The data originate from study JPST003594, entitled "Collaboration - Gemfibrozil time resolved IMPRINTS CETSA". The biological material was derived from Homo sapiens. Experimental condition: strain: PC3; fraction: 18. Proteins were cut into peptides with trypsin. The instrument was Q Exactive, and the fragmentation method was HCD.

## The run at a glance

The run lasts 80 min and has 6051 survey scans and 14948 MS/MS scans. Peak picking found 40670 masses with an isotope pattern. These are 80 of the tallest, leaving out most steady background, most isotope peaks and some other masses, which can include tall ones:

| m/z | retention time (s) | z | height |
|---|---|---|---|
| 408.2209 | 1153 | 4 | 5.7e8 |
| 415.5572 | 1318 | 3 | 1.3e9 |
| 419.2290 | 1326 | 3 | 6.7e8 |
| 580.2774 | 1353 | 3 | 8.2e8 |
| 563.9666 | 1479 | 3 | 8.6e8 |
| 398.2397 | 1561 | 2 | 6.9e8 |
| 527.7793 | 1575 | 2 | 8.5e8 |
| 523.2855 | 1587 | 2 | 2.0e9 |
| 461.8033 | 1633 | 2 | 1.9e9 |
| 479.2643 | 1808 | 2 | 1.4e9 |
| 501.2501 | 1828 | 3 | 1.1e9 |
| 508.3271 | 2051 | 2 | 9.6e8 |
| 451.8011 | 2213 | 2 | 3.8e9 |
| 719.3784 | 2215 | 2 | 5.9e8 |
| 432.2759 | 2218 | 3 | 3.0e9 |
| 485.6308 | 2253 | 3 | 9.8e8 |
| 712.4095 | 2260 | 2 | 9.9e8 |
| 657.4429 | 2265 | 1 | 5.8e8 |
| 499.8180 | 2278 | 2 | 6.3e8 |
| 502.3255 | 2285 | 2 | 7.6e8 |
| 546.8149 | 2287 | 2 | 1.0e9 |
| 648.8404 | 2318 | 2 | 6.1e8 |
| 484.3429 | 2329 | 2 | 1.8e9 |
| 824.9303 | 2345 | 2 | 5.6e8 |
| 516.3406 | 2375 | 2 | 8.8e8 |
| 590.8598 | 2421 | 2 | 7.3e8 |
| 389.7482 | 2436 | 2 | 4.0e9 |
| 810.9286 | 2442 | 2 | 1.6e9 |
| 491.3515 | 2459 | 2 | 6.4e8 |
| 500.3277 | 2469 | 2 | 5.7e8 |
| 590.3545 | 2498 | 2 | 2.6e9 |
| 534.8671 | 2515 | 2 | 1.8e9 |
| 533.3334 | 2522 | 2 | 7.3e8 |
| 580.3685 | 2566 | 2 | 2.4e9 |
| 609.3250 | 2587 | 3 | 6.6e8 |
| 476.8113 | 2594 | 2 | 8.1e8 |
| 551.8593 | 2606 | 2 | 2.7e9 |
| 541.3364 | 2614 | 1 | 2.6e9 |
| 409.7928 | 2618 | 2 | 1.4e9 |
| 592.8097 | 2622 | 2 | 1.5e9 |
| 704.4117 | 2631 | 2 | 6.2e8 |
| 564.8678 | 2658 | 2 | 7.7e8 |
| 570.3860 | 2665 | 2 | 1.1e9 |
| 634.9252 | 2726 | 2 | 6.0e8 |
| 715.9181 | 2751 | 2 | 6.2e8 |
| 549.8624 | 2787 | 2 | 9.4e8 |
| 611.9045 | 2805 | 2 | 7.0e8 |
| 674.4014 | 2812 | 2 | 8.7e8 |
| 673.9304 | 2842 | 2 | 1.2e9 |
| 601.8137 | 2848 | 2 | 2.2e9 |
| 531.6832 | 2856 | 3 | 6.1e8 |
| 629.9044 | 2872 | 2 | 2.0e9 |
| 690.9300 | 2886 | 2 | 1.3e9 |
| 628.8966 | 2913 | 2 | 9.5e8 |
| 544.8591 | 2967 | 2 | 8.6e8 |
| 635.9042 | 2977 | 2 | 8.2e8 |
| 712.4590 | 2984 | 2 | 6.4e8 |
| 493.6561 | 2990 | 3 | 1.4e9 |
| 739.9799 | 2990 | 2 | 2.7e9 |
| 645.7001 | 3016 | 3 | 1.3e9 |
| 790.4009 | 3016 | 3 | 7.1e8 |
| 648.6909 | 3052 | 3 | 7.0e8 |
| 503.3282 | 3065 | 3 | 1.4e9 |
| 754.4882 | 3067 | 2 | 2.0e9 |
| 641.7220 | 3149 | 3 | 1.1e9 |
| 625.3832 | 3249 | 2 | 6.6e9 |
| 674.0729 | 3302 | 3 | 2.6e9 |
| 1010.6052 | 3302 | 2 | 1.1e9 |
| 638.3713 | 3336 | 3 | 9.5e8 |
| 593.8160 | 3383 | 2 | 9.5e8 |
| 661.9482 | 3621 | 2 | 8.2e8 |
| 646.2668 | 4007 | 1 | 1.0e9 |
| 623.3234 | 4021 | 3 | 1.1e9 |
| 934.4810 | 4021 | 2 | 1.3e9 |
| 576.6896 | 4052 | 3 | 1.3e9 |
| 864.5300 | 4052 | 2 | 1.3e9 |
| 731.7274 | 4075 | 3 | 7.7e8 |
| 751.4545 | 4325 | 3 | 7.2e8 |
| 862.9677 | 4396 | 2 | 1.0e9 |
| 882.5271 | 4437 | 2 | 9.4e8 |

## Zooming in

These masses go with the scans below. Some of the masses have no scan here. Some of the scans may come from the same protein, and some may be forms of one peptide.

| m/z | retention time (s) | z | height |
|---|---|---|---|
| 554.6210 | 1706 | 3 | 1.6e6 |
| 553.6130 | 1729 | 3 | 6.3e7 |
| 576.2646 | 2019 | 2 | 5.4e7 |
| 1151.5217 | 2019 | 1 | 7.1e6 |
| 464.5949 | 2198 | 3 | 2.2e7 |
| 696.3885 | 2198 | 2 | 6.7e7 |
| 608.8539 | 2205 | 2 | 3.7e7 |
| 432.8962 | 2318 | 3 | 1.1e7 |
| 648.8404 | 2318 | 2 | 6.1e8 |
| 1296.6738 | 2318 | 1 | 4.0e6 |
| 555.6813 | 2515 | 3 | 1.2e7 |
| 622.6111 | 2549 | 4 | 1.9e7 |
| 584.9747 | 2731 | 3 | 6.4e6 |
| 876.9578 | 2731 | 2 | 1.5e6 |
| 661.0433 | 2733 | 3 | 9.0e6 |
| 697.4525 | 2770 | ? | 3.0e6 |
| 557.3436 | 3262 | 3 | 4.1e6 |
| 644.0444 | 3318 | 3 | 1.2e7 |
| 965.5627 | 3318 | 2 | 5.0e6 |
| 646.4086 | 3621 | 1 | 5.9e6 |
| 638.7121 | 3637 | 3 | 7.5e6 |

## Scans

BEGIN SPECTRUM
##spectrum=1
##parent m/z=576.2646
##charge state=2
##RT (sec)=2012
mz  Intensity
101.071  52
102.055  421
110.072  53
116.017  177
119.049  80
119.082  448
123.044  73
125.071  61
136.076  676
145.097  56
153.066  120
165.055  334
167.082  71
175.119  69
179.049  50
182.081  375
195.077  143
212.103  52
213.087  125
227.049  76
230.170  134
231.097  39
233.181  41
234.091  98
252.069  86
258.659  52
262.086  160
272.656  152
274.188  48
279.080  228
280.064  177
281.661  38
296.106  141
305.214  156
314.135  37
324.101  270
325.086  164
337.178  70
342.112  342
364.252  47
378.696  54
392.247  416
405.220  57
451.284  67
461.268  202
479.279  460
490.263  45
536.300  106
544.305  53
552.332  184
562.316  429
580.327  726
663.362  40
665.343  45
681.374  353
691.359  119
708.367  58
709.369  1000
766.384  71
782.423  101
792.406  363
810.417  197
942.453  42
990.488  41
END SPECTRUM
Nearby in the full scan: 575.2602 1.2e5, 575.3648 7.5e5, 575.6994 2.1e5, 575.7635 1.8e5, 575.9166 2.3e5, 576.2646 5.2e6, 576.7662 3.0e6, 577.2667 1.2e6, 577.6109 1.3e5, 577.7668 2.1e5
Candidates:
* [+304.2071]-SSTETC[+57.0215]Y (high)
Fragment matches: 709.369 b4 | 580.327 b3 | 136.076 immonium Y | 479.279 b2 | 562.316 b3-H2O | 102.055 immonium E | 392.247 b1 | 182.081 y1 | 792.406 b5-H2O | 681.374 a4 | 342.112 y2 | 324.101 y2-H2O | 461.268 b2-H2O | 810.417 b5 | 552.332 a3 | 262.086 internal TC[+57.0215] | 305.214 cleaved tag | 213.087 internal TE-H2O | 691.359 b4-H2O | 782.423 a5 | 234.091 internal TC[+57.0215]-CO | 451.284 a2 | 364.252 a1 | 231.097 internal TE

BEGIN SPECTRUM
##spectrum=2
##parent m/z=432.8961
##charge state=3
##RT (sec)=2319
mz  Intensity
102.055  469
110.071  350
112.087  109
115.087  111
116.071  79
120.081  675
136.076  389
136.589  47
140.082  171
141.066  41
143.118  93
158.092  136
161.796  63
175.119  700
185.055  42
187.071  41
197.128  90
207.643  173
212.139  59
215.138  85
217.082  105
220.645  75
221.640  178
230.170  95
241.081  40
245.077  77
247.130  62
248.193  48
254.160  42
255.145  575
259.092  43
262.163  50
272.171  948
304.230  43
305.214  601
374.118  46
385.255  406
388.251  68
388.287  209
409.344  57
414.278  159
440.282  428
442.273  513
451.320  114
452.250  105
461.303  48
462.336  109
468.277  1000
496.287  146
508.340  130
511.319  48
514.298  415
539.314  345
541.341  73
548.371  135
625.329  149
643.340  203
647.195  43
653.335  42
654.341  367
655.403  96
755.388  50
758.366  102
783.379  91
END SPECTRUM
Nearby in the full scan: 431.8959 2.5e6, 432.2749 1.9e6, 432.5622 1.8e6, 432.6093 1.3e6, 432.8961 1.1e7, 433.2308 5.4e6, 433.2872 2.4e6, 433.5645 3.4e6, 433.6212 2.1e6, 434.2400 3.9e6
Candidates:
* [+304.2071]-YADEEIPR (high)
Fragment matches: 468.277 b1 | 272.171 y2 | 175.119 y1 | 305.214 cleaved tag | 255.145 y2-NH3 | 102.055 immonium E | 440.282 a1 | 514.298 y4 | 385.255 y3 | 136.076 immonium Y | 654.341 b3 | 539.314 b2 | 643.340 y5 | 625.329 y5-H2O | 496.287 y4-H2O | 158.092 y1-NH3 | 112.087 immonium R-NH3 | 217.082 internal DE-CO | 758.366 y6 | 783.379 b4 | 245.077 internal DE | 755.388 a4 | 511.319 a2 | 136.589 y2²⁺ | 374.118 internal DEE | 259.092 internal EE | 254.160 y2-H2O | 187.071 internal AD | 241.081 internal EE-H2O

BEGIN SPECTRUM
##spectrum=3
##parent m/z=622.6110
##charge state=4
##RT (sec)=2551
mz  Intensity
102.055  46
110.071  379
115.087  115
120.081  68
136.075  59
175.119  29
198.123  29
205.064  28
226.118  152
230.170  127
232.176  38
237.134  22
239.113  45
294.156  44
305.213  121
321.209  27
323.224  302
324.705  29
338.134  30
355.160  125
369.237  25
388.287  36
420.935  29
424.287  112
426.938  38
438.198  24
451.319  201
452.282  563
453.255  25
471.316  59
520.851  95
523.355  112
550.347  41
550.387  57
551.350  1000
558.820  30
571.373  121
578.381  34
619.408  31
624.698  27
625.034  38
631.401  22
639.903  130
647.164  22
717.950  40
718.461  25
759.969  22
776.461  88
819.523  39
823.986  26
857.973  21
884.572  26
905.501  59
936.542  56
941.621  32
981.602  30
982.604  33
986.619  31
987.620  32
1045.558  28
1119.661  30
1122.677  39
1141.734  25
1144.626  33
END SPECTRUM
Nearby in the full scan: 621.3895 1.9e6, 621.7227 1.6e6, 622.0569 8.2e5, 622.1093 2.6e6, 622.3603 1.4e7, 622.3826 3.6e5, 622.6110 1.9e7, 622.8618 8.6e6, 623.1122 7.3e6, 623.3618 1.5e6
Candidates:
* [+304.2071]-FVPQEMGVHTVSVK[+304.2071]YR picked at isotope +2 (very low)
Fragment matches: 551.350 b2 | 452.282 b1 | 110.071 immonium H | 226.118 internal PQ | 355.160 internal PQE | 305.213 cleaved tag | 424.287 a1 | 523.355 a2 | 776.461 b4 | 120.081 immonium F | 905.501 b5 | 136.075 immonium Y | 102.055 immonium E | 239.113 internal HT | 294.156 internal GVH | 619.408 internal SVK[+304.2071] | 198.123 internal PQ-CO | 175.119 y1 | 237.134 internal VH

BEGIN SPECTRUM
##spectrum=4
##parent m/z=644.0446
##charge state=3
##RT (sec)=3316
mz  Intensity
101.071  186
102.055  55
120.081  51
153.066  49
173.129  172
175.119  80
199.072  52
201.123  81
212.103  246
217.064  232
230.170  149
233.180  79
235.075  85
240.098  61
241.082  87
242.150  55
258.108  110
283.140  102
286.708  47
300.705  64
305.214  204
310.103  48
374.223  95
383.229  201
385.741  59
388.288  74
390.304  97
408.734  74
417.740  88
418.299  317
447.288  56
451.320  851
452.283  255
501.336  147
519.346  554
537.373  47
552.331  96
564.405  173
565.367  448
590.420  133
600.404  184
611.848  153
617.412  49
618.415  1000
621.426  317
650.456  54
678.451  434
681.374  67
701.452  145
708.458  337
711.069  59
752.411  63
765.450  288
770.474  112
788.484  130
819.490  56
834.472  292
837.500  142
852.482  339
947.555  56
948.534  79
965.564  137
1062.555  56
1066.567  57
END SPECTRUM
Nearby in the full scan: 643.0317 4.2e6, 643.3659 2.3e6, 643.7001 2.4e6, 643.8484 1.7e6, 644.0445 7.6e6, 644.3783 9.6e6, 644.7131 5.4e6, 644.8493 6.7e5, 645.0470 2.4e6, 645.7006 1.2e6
Candidates:
* [+304.2071]-LTVM[+15.9949]SLQESGLK[+304.2071] (high)
Fragment matches: 618.415 b3 | 451.320 y1 | 519.346 b2 | 852.482 b5 | 708.458 y4 | 418.299 b1 | 621.426 y3 | 834.472 b5-H2O | 765.450 b4 | 217.064 internal M[+15.9949]S-H2O | 305.214 cleaved tag | 101.071 immonium Q | 600.404 b3-H2O | 564.405 y2 | 173.129 internal TV-CO | 501.336 b2-H2O | 701.452 b4-CH4SO | 837.500 y5 | 965.564 b6 | 590.420 a3 | 788.484 b5-CH4SO | 258.108 internal QE | 390.304 a1 | 235.075 internal M[+15.9949]S | 201.123 internal TV | 948.534 y6-NH3 | 240.098 internal QE-H2O | 947.555 b6-H2O | 819.490 y5-H2O | 242.150 internal LQ | 102.055 immonium E

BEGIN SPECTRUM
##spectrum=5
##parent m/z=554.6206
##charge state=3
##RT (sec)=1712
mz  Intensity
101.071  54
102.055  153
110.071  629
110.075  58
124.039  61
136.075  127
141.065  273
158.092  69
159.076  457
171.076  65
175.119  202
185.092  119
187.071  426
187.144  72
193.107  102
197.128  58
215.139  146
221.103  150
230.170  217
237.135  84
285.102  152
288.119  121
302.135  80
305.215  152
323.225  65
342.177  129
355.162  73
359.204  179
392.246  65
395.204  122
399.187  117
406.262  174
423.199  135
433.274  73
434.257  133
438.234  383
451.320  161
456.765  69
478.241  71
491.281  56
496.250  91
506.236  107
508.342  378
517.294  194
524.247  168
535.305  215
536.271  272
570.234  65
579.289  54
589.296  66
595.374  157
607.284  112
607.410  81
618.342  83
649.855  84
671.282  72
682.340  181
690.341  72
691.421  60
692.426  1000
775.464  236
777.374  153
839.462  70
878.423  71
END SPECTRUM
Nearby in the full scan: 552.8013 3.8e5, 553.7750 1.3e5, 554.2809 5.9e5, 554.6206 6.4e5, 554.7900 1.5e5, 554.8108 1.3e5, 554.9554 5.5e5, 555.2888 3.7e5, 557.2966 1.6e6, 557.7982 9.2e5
Candidates:
* GEITGEVHM[+15.9949]PSGK[+304.2071] (high)
Fragment matches: 692.426 y4 | 110.071 immonium H | 159.076 a2 | 187.071 b2 | 508.342 y2 | 775.464 y5-CH4SO | 451.320 y1 | 595.374 y3 | 102.055 immonium E | 305.215 cleaved tag | 423.199 internal GEVH | 288.119 internal TGE | 839.462 y5

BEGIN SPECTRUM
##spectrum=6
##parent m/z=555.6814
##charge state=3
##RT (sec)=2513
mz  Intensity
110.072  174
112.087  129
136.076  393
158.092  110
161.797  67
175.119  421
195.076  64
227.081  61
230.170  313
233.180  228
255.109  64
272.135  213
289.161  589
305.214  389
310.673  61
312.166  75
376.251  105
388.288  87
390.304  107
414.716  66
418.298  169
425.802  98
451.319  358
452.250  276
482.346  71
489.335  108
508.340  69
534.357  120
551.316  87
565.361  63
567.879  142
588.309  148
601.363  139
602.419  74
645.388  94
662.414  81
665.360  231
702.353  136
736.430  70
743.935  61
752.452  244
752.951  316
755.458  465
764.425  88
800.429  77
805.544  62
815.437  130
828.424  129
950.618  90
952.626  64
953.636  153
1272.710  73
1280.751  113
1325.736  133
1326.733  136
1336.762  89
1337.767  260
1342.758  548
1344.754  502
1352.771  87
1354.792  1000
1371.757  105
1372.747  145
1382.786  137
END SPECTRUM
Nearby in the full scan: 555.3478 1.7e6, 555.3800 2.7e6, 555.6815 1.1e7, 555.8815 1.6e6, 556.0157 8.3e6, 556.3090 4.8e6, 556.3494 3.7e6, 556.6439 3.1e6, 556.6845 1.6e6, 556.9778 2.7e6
Candidates:
* [+304.2071]-IK[+304.2071]LNGLENR (high)
Fragment matches: 289.161 y2 | 175.119 y1 | 305.214 cleaved tag | 272.135 y2-NH3 | 418.298 b1 | 588.309 y5 | 567.879 b5²⁺ | 702.353 y6 | 815.437 y7 | 112.087 immonium R-NH3 | 158.092 y1-NH3 | 390.304 a1 | 425.802 b2²⁺ | 482.346 b3²⁺

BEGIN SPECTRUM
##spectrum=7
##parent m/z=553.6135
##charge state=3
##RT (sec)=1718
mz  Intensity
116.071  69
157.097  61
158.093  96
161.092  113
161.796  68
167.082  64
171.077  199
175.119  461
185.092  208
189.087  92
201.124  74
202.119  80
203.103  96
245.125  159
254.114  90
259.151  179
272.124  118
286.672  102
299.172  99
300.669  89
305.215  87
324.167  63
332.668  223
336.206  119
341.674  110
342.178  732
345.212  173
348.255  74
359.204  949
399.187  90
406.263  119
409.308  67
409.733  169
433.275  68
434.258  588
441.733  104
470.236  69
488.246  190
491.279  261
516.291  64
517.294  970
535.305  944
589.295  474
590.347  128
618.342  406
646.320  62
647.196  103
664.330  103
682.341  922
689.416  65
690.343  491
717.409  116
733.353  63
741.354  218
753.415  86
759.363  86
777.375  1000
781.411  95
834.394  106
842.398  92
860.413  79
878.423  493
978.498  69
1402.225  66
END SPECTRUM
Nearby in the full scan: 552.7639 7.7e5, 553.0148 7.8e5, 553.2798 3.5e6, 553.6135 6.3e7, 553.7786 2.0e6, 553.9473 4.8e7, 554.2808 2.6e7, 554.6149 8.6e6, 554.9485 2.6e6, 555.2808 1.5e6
Candidates:
* [+304.2071]-ETM[+15.9949]VTSTTEPSR (high)
Fragment matches: 777.375 y7 | 517.294 b2-H2O | 359.204 y3 | 535.305 b2 | 682.341 b3 | 342.178 y3-NH3 | 434.258 b1 | 878.423 y8 | 690.343 y6 | 589.295 y5 | 175.119 y1 | 618.342 b3-CH4SO | 185.092 internal PS | 171.077 internal TS-H2O | 488.246 y4 | 245.125 y2-NH3 | 406.263 a1 | 717.409 b4-CH4SO | 161.092 internal TS-CO | 664.330 b3-H2O | 203.103 internal TT | 158.093 y1-NH3 | 781.411 b4 | 189.087 internal TS | 305.215 cleaved tag | 753.415 a4 | 759.363 y7-H2O | 860.413 y8-H2O | 201.124 internal VT | 470.236 y4-H2O | 167.082 internal PS-H2O | 157.097 internal PS-CO

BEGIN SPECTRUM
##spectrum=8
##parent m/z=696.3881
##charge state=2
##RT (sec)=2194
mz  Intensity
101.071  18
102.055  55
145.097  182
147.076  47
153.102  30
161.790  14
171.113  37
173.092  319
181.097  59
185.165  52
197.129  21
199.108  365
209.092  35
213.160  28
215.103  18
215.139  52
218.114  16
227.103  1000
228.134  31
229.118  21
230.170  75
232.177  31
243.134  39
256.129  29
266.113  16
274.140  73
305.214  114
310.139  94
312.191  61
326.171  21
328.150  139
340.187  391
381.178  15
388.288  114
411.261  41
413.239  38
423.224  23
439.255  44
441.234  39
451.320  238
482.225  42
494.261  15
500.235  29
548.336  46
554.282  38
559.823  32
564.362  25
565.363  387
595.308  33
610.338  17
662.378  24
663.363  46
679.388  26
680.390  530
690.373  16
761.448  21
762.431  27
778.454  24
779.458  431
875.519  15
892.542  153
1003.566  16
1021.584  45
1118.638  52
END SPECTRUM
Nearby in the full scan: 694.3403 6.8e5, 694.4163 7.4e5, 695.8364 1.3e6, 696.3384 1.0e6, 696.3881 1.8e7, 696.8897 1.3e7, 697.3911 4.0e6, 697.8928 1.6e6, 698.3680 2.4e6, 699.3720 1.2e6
Candidates:
* TATPEIVDNK[+304.2071] (high)
Fragment matches: 227.103 internal PE | 680.390 y3 | 779.458 y4 | 340.187 internal PEI | 565.363 y2 | 199.108 internal TP | 173.092 b2 | 451.320 y1 | 145.097 a2 | 892.542 y5 | 328.150 internal TPE | 305.214 cleaved tag | 310.139 internal TPE-H2O | 274.140 b3 | 181.097 internal TP-H2O | 102.055 immonium E | 215.139 internal EI-CO | 1118.638 y7 | 185.165 internal IV-CO | 663.363 y3-NH3 | 548.336 y2-NH3 | 1021.584 y6 | 439.255 internal PEIV | 482.225 b5-H2O | 243.134 internal EI | 441.234 internal TPEI | 554.282 internal PEIVD | 171.113 internal TP-CO | 209.092 internal PE-H2O | 595.308 b6-H2O | 559.823 y7²⁺ | 256.129 b3-H2O | 500.235 b5 | 213.160 internal IV | 762.431 y4-NH3 | 662.378 y3-H2O | 761.448 y4-H2O | 215.103 internal VD | 1003.566 y6-H2O | 875.519 y5-NH3

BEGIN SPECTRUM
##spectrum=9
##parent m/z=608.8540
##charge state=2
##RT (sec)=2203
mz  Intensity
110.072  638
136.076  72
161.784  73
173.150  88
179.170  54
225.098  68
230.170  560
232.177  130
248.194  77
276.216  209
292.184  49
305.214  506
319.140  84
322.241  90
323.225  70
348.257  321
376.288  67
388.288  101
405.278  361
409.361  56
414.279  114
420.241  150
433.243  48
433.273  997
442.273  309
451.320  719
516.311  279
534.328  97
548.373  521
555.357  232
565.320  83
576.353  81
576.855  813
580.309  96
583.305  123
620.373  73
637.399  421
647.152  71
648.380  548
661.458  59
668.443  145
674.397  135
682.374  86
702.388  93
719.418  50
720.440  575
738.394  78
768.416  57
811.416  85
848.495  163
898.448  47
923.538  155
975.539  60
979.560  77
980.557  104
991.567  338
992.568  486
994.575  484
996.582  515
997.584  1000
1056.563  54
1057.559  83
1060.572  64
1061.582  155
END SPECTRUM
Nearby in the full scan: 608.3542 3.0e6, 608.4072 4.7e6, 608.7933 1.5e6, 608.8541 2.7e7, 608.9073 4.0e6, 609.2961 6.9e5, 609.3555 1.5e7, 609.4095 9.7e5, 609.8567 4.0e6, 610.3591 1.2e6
Candidates: no peptide assigned

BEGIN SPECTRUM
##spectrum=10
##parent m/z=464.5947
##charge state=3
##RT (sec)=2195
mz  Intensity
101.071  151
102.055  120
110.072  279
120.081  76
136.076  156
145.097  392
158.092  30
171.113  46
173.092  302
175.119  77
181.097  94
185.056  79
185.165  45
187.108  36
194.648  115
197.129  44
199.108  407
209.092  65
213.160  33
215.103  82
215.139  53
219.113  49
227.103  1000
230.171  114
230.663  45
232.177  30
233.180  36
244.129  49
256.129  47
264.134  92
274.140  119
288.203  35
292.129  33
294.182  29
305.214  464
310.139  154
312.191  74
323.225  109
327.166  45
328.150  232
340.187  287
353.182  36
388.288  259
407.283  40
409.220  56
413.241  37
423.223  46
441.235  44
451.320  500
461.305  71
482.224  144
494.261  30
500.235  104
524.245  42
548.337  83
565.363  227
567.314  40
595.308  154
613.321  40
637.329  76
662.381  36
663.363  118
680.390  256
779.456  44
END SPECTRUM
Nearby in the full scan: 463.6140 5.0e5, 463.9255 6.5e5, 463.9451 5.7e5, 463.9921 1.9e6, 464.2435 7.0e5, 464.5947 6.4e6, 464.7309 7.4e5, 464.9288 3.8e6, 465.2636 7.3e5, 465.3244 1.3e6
Same neutral mass as scan 8, in a different charge state and at about the same time. The peaks in common include scan 8's b2, b3, b5, y1, y2, y3 and y4.
Candidates:
* TATPEIVDNK[+304.2071] (high)
Fragment matches: 451.320 y1 | 305.214 cleaved tag | 145.097 a2 | 173.092 b2 | 340.187 internal PEI | 680.390 y3 | 328.150 internal TPE | 565.363 y2 | 595.308 b6-H2O | 310.139 internal TPE-H2O | 482.224 b5-H2O | 102.055 immonium E | 274.140 b3 | 663.363 y3-NH3 | 500.235 b5 | 548.337 y2-NH3 | 256.129 b3-H2O | 779.456 y4 | 441.235 internal TPEI | 613.321 b6 | 353.182 b4-H2O | 662.381 y3-H2O

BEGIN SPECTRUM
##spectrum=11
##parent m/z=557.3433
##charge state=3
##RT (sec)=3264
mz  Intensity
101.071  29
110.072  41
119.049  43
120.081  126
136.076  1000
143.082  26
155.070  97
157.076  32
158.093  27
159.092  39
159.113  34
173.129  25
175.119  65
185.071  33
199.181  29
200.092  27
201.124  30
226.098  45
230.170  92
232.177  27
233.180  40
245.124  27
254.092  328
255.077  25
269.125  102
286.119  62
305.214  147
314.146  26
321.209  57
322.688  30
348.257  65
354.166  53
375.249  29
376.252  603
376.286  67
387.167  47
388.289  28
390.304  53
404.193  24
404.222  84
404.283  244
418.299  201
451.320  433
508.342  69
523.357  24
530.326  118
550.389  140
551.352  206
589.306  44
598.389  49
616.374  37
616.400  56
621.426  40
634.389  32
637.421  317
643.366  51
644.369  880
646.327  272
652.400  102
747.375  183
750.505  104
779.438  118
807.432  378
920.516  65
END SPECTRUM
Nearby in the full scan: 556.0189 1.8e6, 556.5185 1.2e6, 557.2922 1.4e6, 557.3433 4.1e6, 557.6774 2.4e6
Candidates:
* [+304.2071]-APGNYLISVK[+304.2071] (high)
Fragment matches: 136.076 immonium Y | 644.369 b4 | 376.252 b1 | 451.320 y1 | 807.432 b5 | 637.421 y3 | 305.214 cleaved tag | 550.389 y2 | 530.326 b3 | 779.438 a5 | 750.505 y4 | 269.125 internal PGN | 348.257 a1 | 920.516 b6 | 616.374 a4 | 201.124 internal IS | 173.129 internal IS-CO

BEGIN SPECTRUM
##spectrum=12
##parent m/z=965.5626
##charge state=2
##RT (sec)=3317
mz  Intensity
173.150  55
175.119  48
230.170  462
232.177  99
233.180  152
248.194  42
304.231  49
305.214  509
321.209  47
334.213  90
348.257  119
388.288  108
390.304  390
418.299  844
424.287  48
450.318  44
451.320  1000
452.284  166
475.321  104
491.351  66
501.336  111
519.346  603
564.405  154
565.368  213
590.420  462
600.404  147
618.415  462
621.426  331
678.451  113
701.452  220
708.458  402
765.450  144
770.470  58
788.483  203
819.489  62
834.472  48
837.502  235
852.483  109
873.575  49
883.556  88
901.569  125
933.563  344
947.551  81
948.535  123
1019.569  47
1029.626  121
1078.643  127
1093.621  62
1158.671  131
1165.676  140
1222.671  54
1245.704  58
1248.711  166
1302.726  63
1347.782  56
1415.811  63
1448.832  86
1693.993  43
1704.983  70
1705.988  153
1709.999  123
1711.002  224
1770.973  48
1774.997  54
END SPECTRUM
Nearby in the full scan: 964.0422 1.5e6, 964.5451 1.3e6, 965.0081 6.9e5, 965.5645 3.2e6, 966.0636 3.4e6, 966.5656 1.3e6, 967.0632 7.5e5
Same neutral mass as scan 4, in a different charge state and at about the same time. Recurring here: scan 4's b3, b4, b5, y1, y2, y3, y4 and y5.
Candidates:
* [+304.2071]-LTVM[+15.9949]SLQESGLK[+304.2071] (high)
Fragment matches: 451.320 y1 | 418.299 b1 | 519.346 b2 | 305.214 cleaved tag | 590.420 a3 | 618.415 b3 | 708.458 y4 | 390.304 a1 | 933.563 precursor-CH4SO²⁺ | 621.426 y3 | 837.502 y5 | 701.452 b4-CH4SO | 788.483 b5-CH4SO | 1248.711 y9-CH4SO | 564.405 y2 | 600.404 b3-H2O | 765.450 b4 | 1165.676 y8 | 1158.671 b8-CH4SO | 1078.643 y7 | 901.569 b6-CH4SO | 948.535 y6-NH3 | 1029.626 b7-CH4SO | 501.336 b2-H2O | 852.483 b5 | 1448.832 y11-CH4SO | 947.551 b6-H2O | 491.351 a2 | 1302.726 b10-CH4SO | 1415.811 b11-CH4SO | 1093.621 b7 | 819.489 y5-H2O | 1245.704 b9-CH4SO | 1347.782 y10-CH4SO | 1222.671 b8 | 834.472 b5-H2O

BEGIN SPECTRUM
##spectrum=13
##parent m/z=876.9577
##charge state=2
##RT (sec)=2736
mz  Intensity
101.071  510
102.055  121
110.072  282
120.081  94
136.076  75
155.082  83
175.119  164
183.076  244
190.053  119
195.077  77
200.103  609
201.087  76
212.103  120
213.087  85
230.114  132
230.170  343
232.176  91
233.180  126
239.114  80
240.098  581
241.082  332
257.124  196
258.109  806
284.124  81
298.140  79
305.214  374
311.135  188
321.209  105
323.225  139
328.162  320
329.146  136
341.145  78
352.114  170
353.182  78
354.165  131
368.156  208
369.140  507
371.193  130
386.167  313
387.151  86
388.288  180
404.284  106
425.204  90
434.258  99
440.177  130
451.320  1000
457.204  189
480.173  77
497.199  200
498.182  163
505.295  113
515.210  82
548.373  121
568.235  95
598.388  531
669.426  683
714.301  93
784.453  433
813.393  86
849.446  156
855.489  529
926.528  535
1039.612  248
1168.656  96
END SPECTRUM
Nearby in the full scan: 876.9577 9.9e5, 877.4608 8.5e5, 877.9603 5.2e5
Candidates:
* AQQEQELAADAFK[+304.2071] (high)
Fragment matches: 451.320 y1 | 258.109 internal QE | 669.426 y3 | 200.103 b2 | 240.098 internal QE-H2O | 926.528 y6 | 598.388 y2 | 855.489 y5 | 101.071 immonium Q | 369.140 internal EQE-H2O | 784.453 y4 | 305.214 cleaved tag | 328.162 b3 | 386.167 internal QQE | 1039.612 y7 | 183.076 b2-NH3 | 368.156 internal QQE-H2O | 257.124 internal QQ | 457.204 b4 | 311.135 b3-NH3 | 329.146 internal AADA | 230.114 internal QE-CO | 440.177 b4-NH3 | 371.193 internal QEL | 102.055 immonium E | 1168.656 y8 | 568.235 b5-NH3 | 120.081 immonium F | 714.301 b6 | 387.151 internal EQE | 515.210 internal QEQE | 353.182 internal QEL-H2O

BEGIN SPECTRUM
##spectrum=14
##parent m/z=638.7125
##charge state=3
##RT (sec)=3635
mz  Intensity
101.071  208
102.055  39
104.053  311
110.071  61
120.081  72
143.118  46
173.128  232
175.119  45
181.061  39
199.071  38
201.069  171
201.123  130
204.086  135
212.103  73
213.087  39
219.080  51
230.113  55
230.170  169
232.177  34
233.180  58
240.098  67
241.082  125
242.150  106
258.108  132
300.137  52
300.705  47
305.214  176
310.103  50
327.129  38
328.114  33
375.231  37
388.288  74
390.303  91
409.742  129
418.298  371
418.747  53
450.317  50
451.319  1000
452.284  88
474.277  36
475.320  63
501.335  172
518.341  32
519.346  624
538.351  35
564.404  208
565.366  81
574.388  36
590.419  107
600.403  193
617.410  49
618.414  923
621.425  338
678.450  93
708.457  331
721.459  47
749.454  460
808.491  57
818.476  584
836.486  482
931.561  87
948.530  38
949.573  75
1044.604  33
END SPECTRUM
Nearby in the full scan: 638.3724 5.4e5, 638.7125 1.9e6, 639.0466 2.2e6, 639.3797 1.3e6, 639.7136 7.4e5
Relative to scan 12, this peptide measures about 15.99 Da lighter. The peaks in common include scan 12's b1, b2, b3, y1, y2, y3 and y4. Moved by the same mass: that scan's b4 to 749.454, b5 to 836.486.
Candidates:
* [+304.2071]-LTVMSLQESGLK[+304.2071] (high)
Fragment matches: 451.319 y1 | 618.414 b3 | 519.346 b2 | 818.476 b5-H2O | 836.486 b5 | 749.454 b4 | 418.298 b1 | 621.425 y3 | 708.457 y4 | 104.053 immonium M | 173.128 internal TV-CO | 101.071 immonium Q | 564.404 y2 | 600.403 b3-H2O | 305.214 cleaved tag | 501.335 b2-H2O | 201.069 internal MS-H2O | 258.108 internal QE | 201.123 internal TV | 590.419 a3 | 242.150 internal LQ | 390.303 a1 | 931.561 b6-H2O | 949.573 b6 | 240.098 internal QE-H2O | 808.491 a5 | 230.113 internal QE-CO | 219.080 internal MS | 721.459 a4 | 102.055 immonium E | 948.530 y6-NH3 | 474.277 y6-H2O²⁺

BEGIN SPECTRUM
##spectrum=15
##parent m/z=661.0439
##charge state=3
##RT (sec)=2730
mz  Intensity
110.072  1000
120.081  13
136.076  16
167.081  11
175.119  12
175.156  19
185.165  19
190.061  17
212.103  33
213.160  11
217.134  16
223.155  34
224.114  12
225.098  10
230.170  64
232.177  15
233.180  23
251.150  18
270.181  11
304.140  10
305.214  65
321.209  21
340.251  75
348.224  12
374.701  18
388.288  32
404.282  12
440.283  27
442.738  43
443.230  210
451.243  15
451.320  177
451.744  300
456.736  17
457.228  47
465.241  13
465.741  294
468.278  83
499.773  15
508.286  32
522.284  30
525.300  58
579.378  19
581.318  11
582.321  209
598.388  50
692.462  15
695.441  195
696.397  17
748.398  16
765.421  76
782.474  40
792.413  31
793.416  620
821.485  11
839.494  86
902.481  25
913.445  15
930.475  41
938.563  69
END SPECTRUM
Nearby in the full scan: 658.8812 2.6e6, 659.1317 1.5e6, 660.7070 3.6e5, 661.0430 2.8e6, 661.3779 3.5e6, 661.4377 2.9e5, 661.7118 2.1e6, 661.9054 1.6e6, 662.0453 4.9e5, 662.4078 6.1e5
Candidates:
* [+304.2071]-YGGPNHIVGSPFK[+304.2071] (high)
Fragment matches: 110.072 immonium H | 793.416 b5 | 465.741 b6²⁺ | 582.321 b3 | 695.441 y3 | 451.320 y1 | 839.494 y5 | 468.278 b1 | 765.421 a5 | 938.563 y6 | 305.214 cleaved tag | 525.300 b2 | 598.388 y2 | 457.228 b6-NH3²⁺ | 930.475 b6 | 782.474 y4 | 223.155 internal HI-CO | 212.103 internal PN | 522.284 b7²⁺ | 440.283 a1 | 902.481 a6 | 185.165 internal IV-CO | 251.150 internal HI | 456.736 b6-H2O²⁺ | 136.076 immonium Y | 913.445 b6-NH3 | 120.081 immonium F | 348.224 y3²⁺ | 821.485 y5-H2O | 213.160 internal IV | 270.181 internal IVG

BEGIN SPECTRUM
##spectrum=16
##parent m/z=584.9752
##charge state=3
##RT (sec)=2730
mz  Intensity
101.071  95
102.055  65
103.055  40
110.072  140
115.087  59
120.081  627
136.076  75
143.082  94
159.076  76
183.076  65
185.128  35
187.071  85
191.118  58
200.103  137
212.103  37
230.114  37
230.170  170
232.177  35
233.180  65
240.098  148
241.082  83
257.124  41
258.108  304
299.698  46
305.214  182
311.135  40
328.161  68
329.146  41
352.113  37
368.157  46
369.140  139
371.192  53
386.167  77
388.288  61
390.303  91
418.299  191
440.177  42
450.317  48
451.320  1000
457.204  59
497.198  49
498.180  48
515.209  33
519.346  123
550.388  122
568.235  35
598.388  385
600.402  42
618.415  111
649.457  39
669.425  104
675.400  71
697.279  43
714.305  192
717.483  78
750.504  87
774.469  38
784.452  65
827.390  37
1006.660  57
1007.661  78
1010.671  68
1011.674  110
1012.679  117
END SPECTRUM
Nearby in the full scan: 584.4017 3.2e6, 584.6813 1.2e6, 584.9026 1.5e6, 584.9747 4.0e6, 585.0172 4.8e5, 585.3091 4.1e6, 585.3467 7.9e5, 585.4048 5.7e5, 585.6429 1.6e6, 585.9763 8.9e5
Same neutral mass as scan 13, in a different charge state and at about the same time. Shared peaks include scan 13's b2, b3, b4, b6, y1, y2, y3 and y4.
Candidates:
* AQQEQELAADAFK[+304.2071] (high)
Fragment matches: 451.320 y1 | 120.081 immonium F | 598.388 y2 | 258.108 internal QE | 714.305 b6 | 305.214 cleaved tag | 240.098 internal QE-H2O | 200.103 b2 | 669.425 y3 | 101.071 immonium Q | 143.082 internal AA | 187.071 internal AD | 386.167 internal QQE | 159.076 internal AD-CO | 328.161 b3 | 102.055 immonium E | 784.452 y4 | 183.076 b2-NH3 | 457.204 b4 | 115.087 internal AA-CO | 371.192 internal QEL | 368.157 internal QQE-H2O | 299.698 y2²⁺ | 697.279 b6-NH3 | 440.177 b4-NH3 | 257.124 internal QQ | 329.146 internal AADA | 311.135 b3-NH3 | 827.390 b7 | 230.114 internal QE-CO | 185.128 internal LA | 568.235 b5-NH3 | 515.209 internal QEQE

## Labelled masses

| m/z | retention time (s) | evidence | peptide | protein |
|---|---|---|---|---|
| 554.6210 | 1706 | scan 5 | GEITGEVHM[+15.9949]PSGK[+304.2071] | FLNB |
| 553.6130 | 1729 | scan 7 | [+304.2071]-ETM[+15.9949]VTSTTEPSR | PRKCSH |
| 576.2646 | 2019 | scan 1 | [+304.2071]-SSTETC[+57.0215]Y | FLNB |
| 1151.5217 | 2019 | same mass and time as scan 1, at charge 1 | [+304.2071]-SSTETC[+57.0215]Y | FLNB |
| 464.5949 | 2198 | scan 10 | TATPEIVDNK[+304.2071] | FLNB |
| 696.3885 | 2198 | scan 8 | TATPEIVDNK[+304.2071] | FLNB |
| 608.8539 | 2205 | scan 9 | no label | - |
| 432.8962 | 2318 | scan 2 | [+304.2071]-YADEEIPR | FLNB |
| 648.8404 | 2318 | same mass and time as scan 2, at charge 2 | [+304.2071]-YADEEIPR | FLNB |
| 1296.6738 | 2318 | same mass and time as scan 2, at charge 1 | [+304.2071]-YADEEIPR | FLNB |
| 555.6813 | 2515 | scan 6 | [+304.2071]-IK[+304.2071]LNGLENR | FLNB |
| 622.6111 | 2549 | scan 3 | [+304.2071]-FVPQEMGVHTVSVK[+304.2071]YR picked at isotope +2 (only a guess) | FLNB, if the peptide is right |
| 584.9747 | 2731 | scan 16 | AQQEQELAADAFK[+304.2071] | PRKCSH |
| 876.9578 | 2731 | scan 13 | AQQEQELAADAFK[+304.2071] | PRKCSH |
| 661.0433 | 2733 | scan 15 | [+304.2071]-YGGPNHIVGSPFK[+304.2071] | FLNB |
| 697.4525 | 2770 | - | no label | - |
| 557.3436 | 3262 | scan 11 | [+304.2071]-APGNYLISVK[+304.2071] | FLNB |
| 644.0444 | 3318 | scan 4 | [+304.2071]-LTVM[+15.9949]SLQESGLK[+304.2071] | FLNB |
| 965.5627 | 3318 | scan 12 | [+304.2071]-LTVM[+15.9949]SLQESGLK[+304.2071] | FLNB |
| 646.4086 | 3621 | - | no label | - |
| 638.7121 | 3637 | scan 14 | [+304.2071]-LTVMSLQESGLK[+304.2071] | FLNB |

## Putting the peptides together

- Scans 1, 2, 4, 5, 6, 8, 10, 11, 12, 14 and 15: 8 peptides of Filamin-B (FLNB, O75369). These scans cover residues 947-955, 1497-1504, 1758-1780, 2290-2301, 2446-2468 and 2496-2502 of its 2602 residues. Scan 3 may belong here too.
- Scans 7, 13 and 16: 2 peptides of Glucosidase 2 subunit beta (PRKCSH, P14314). These scans cover residues 207-219 and 488-499 of its 528 residues.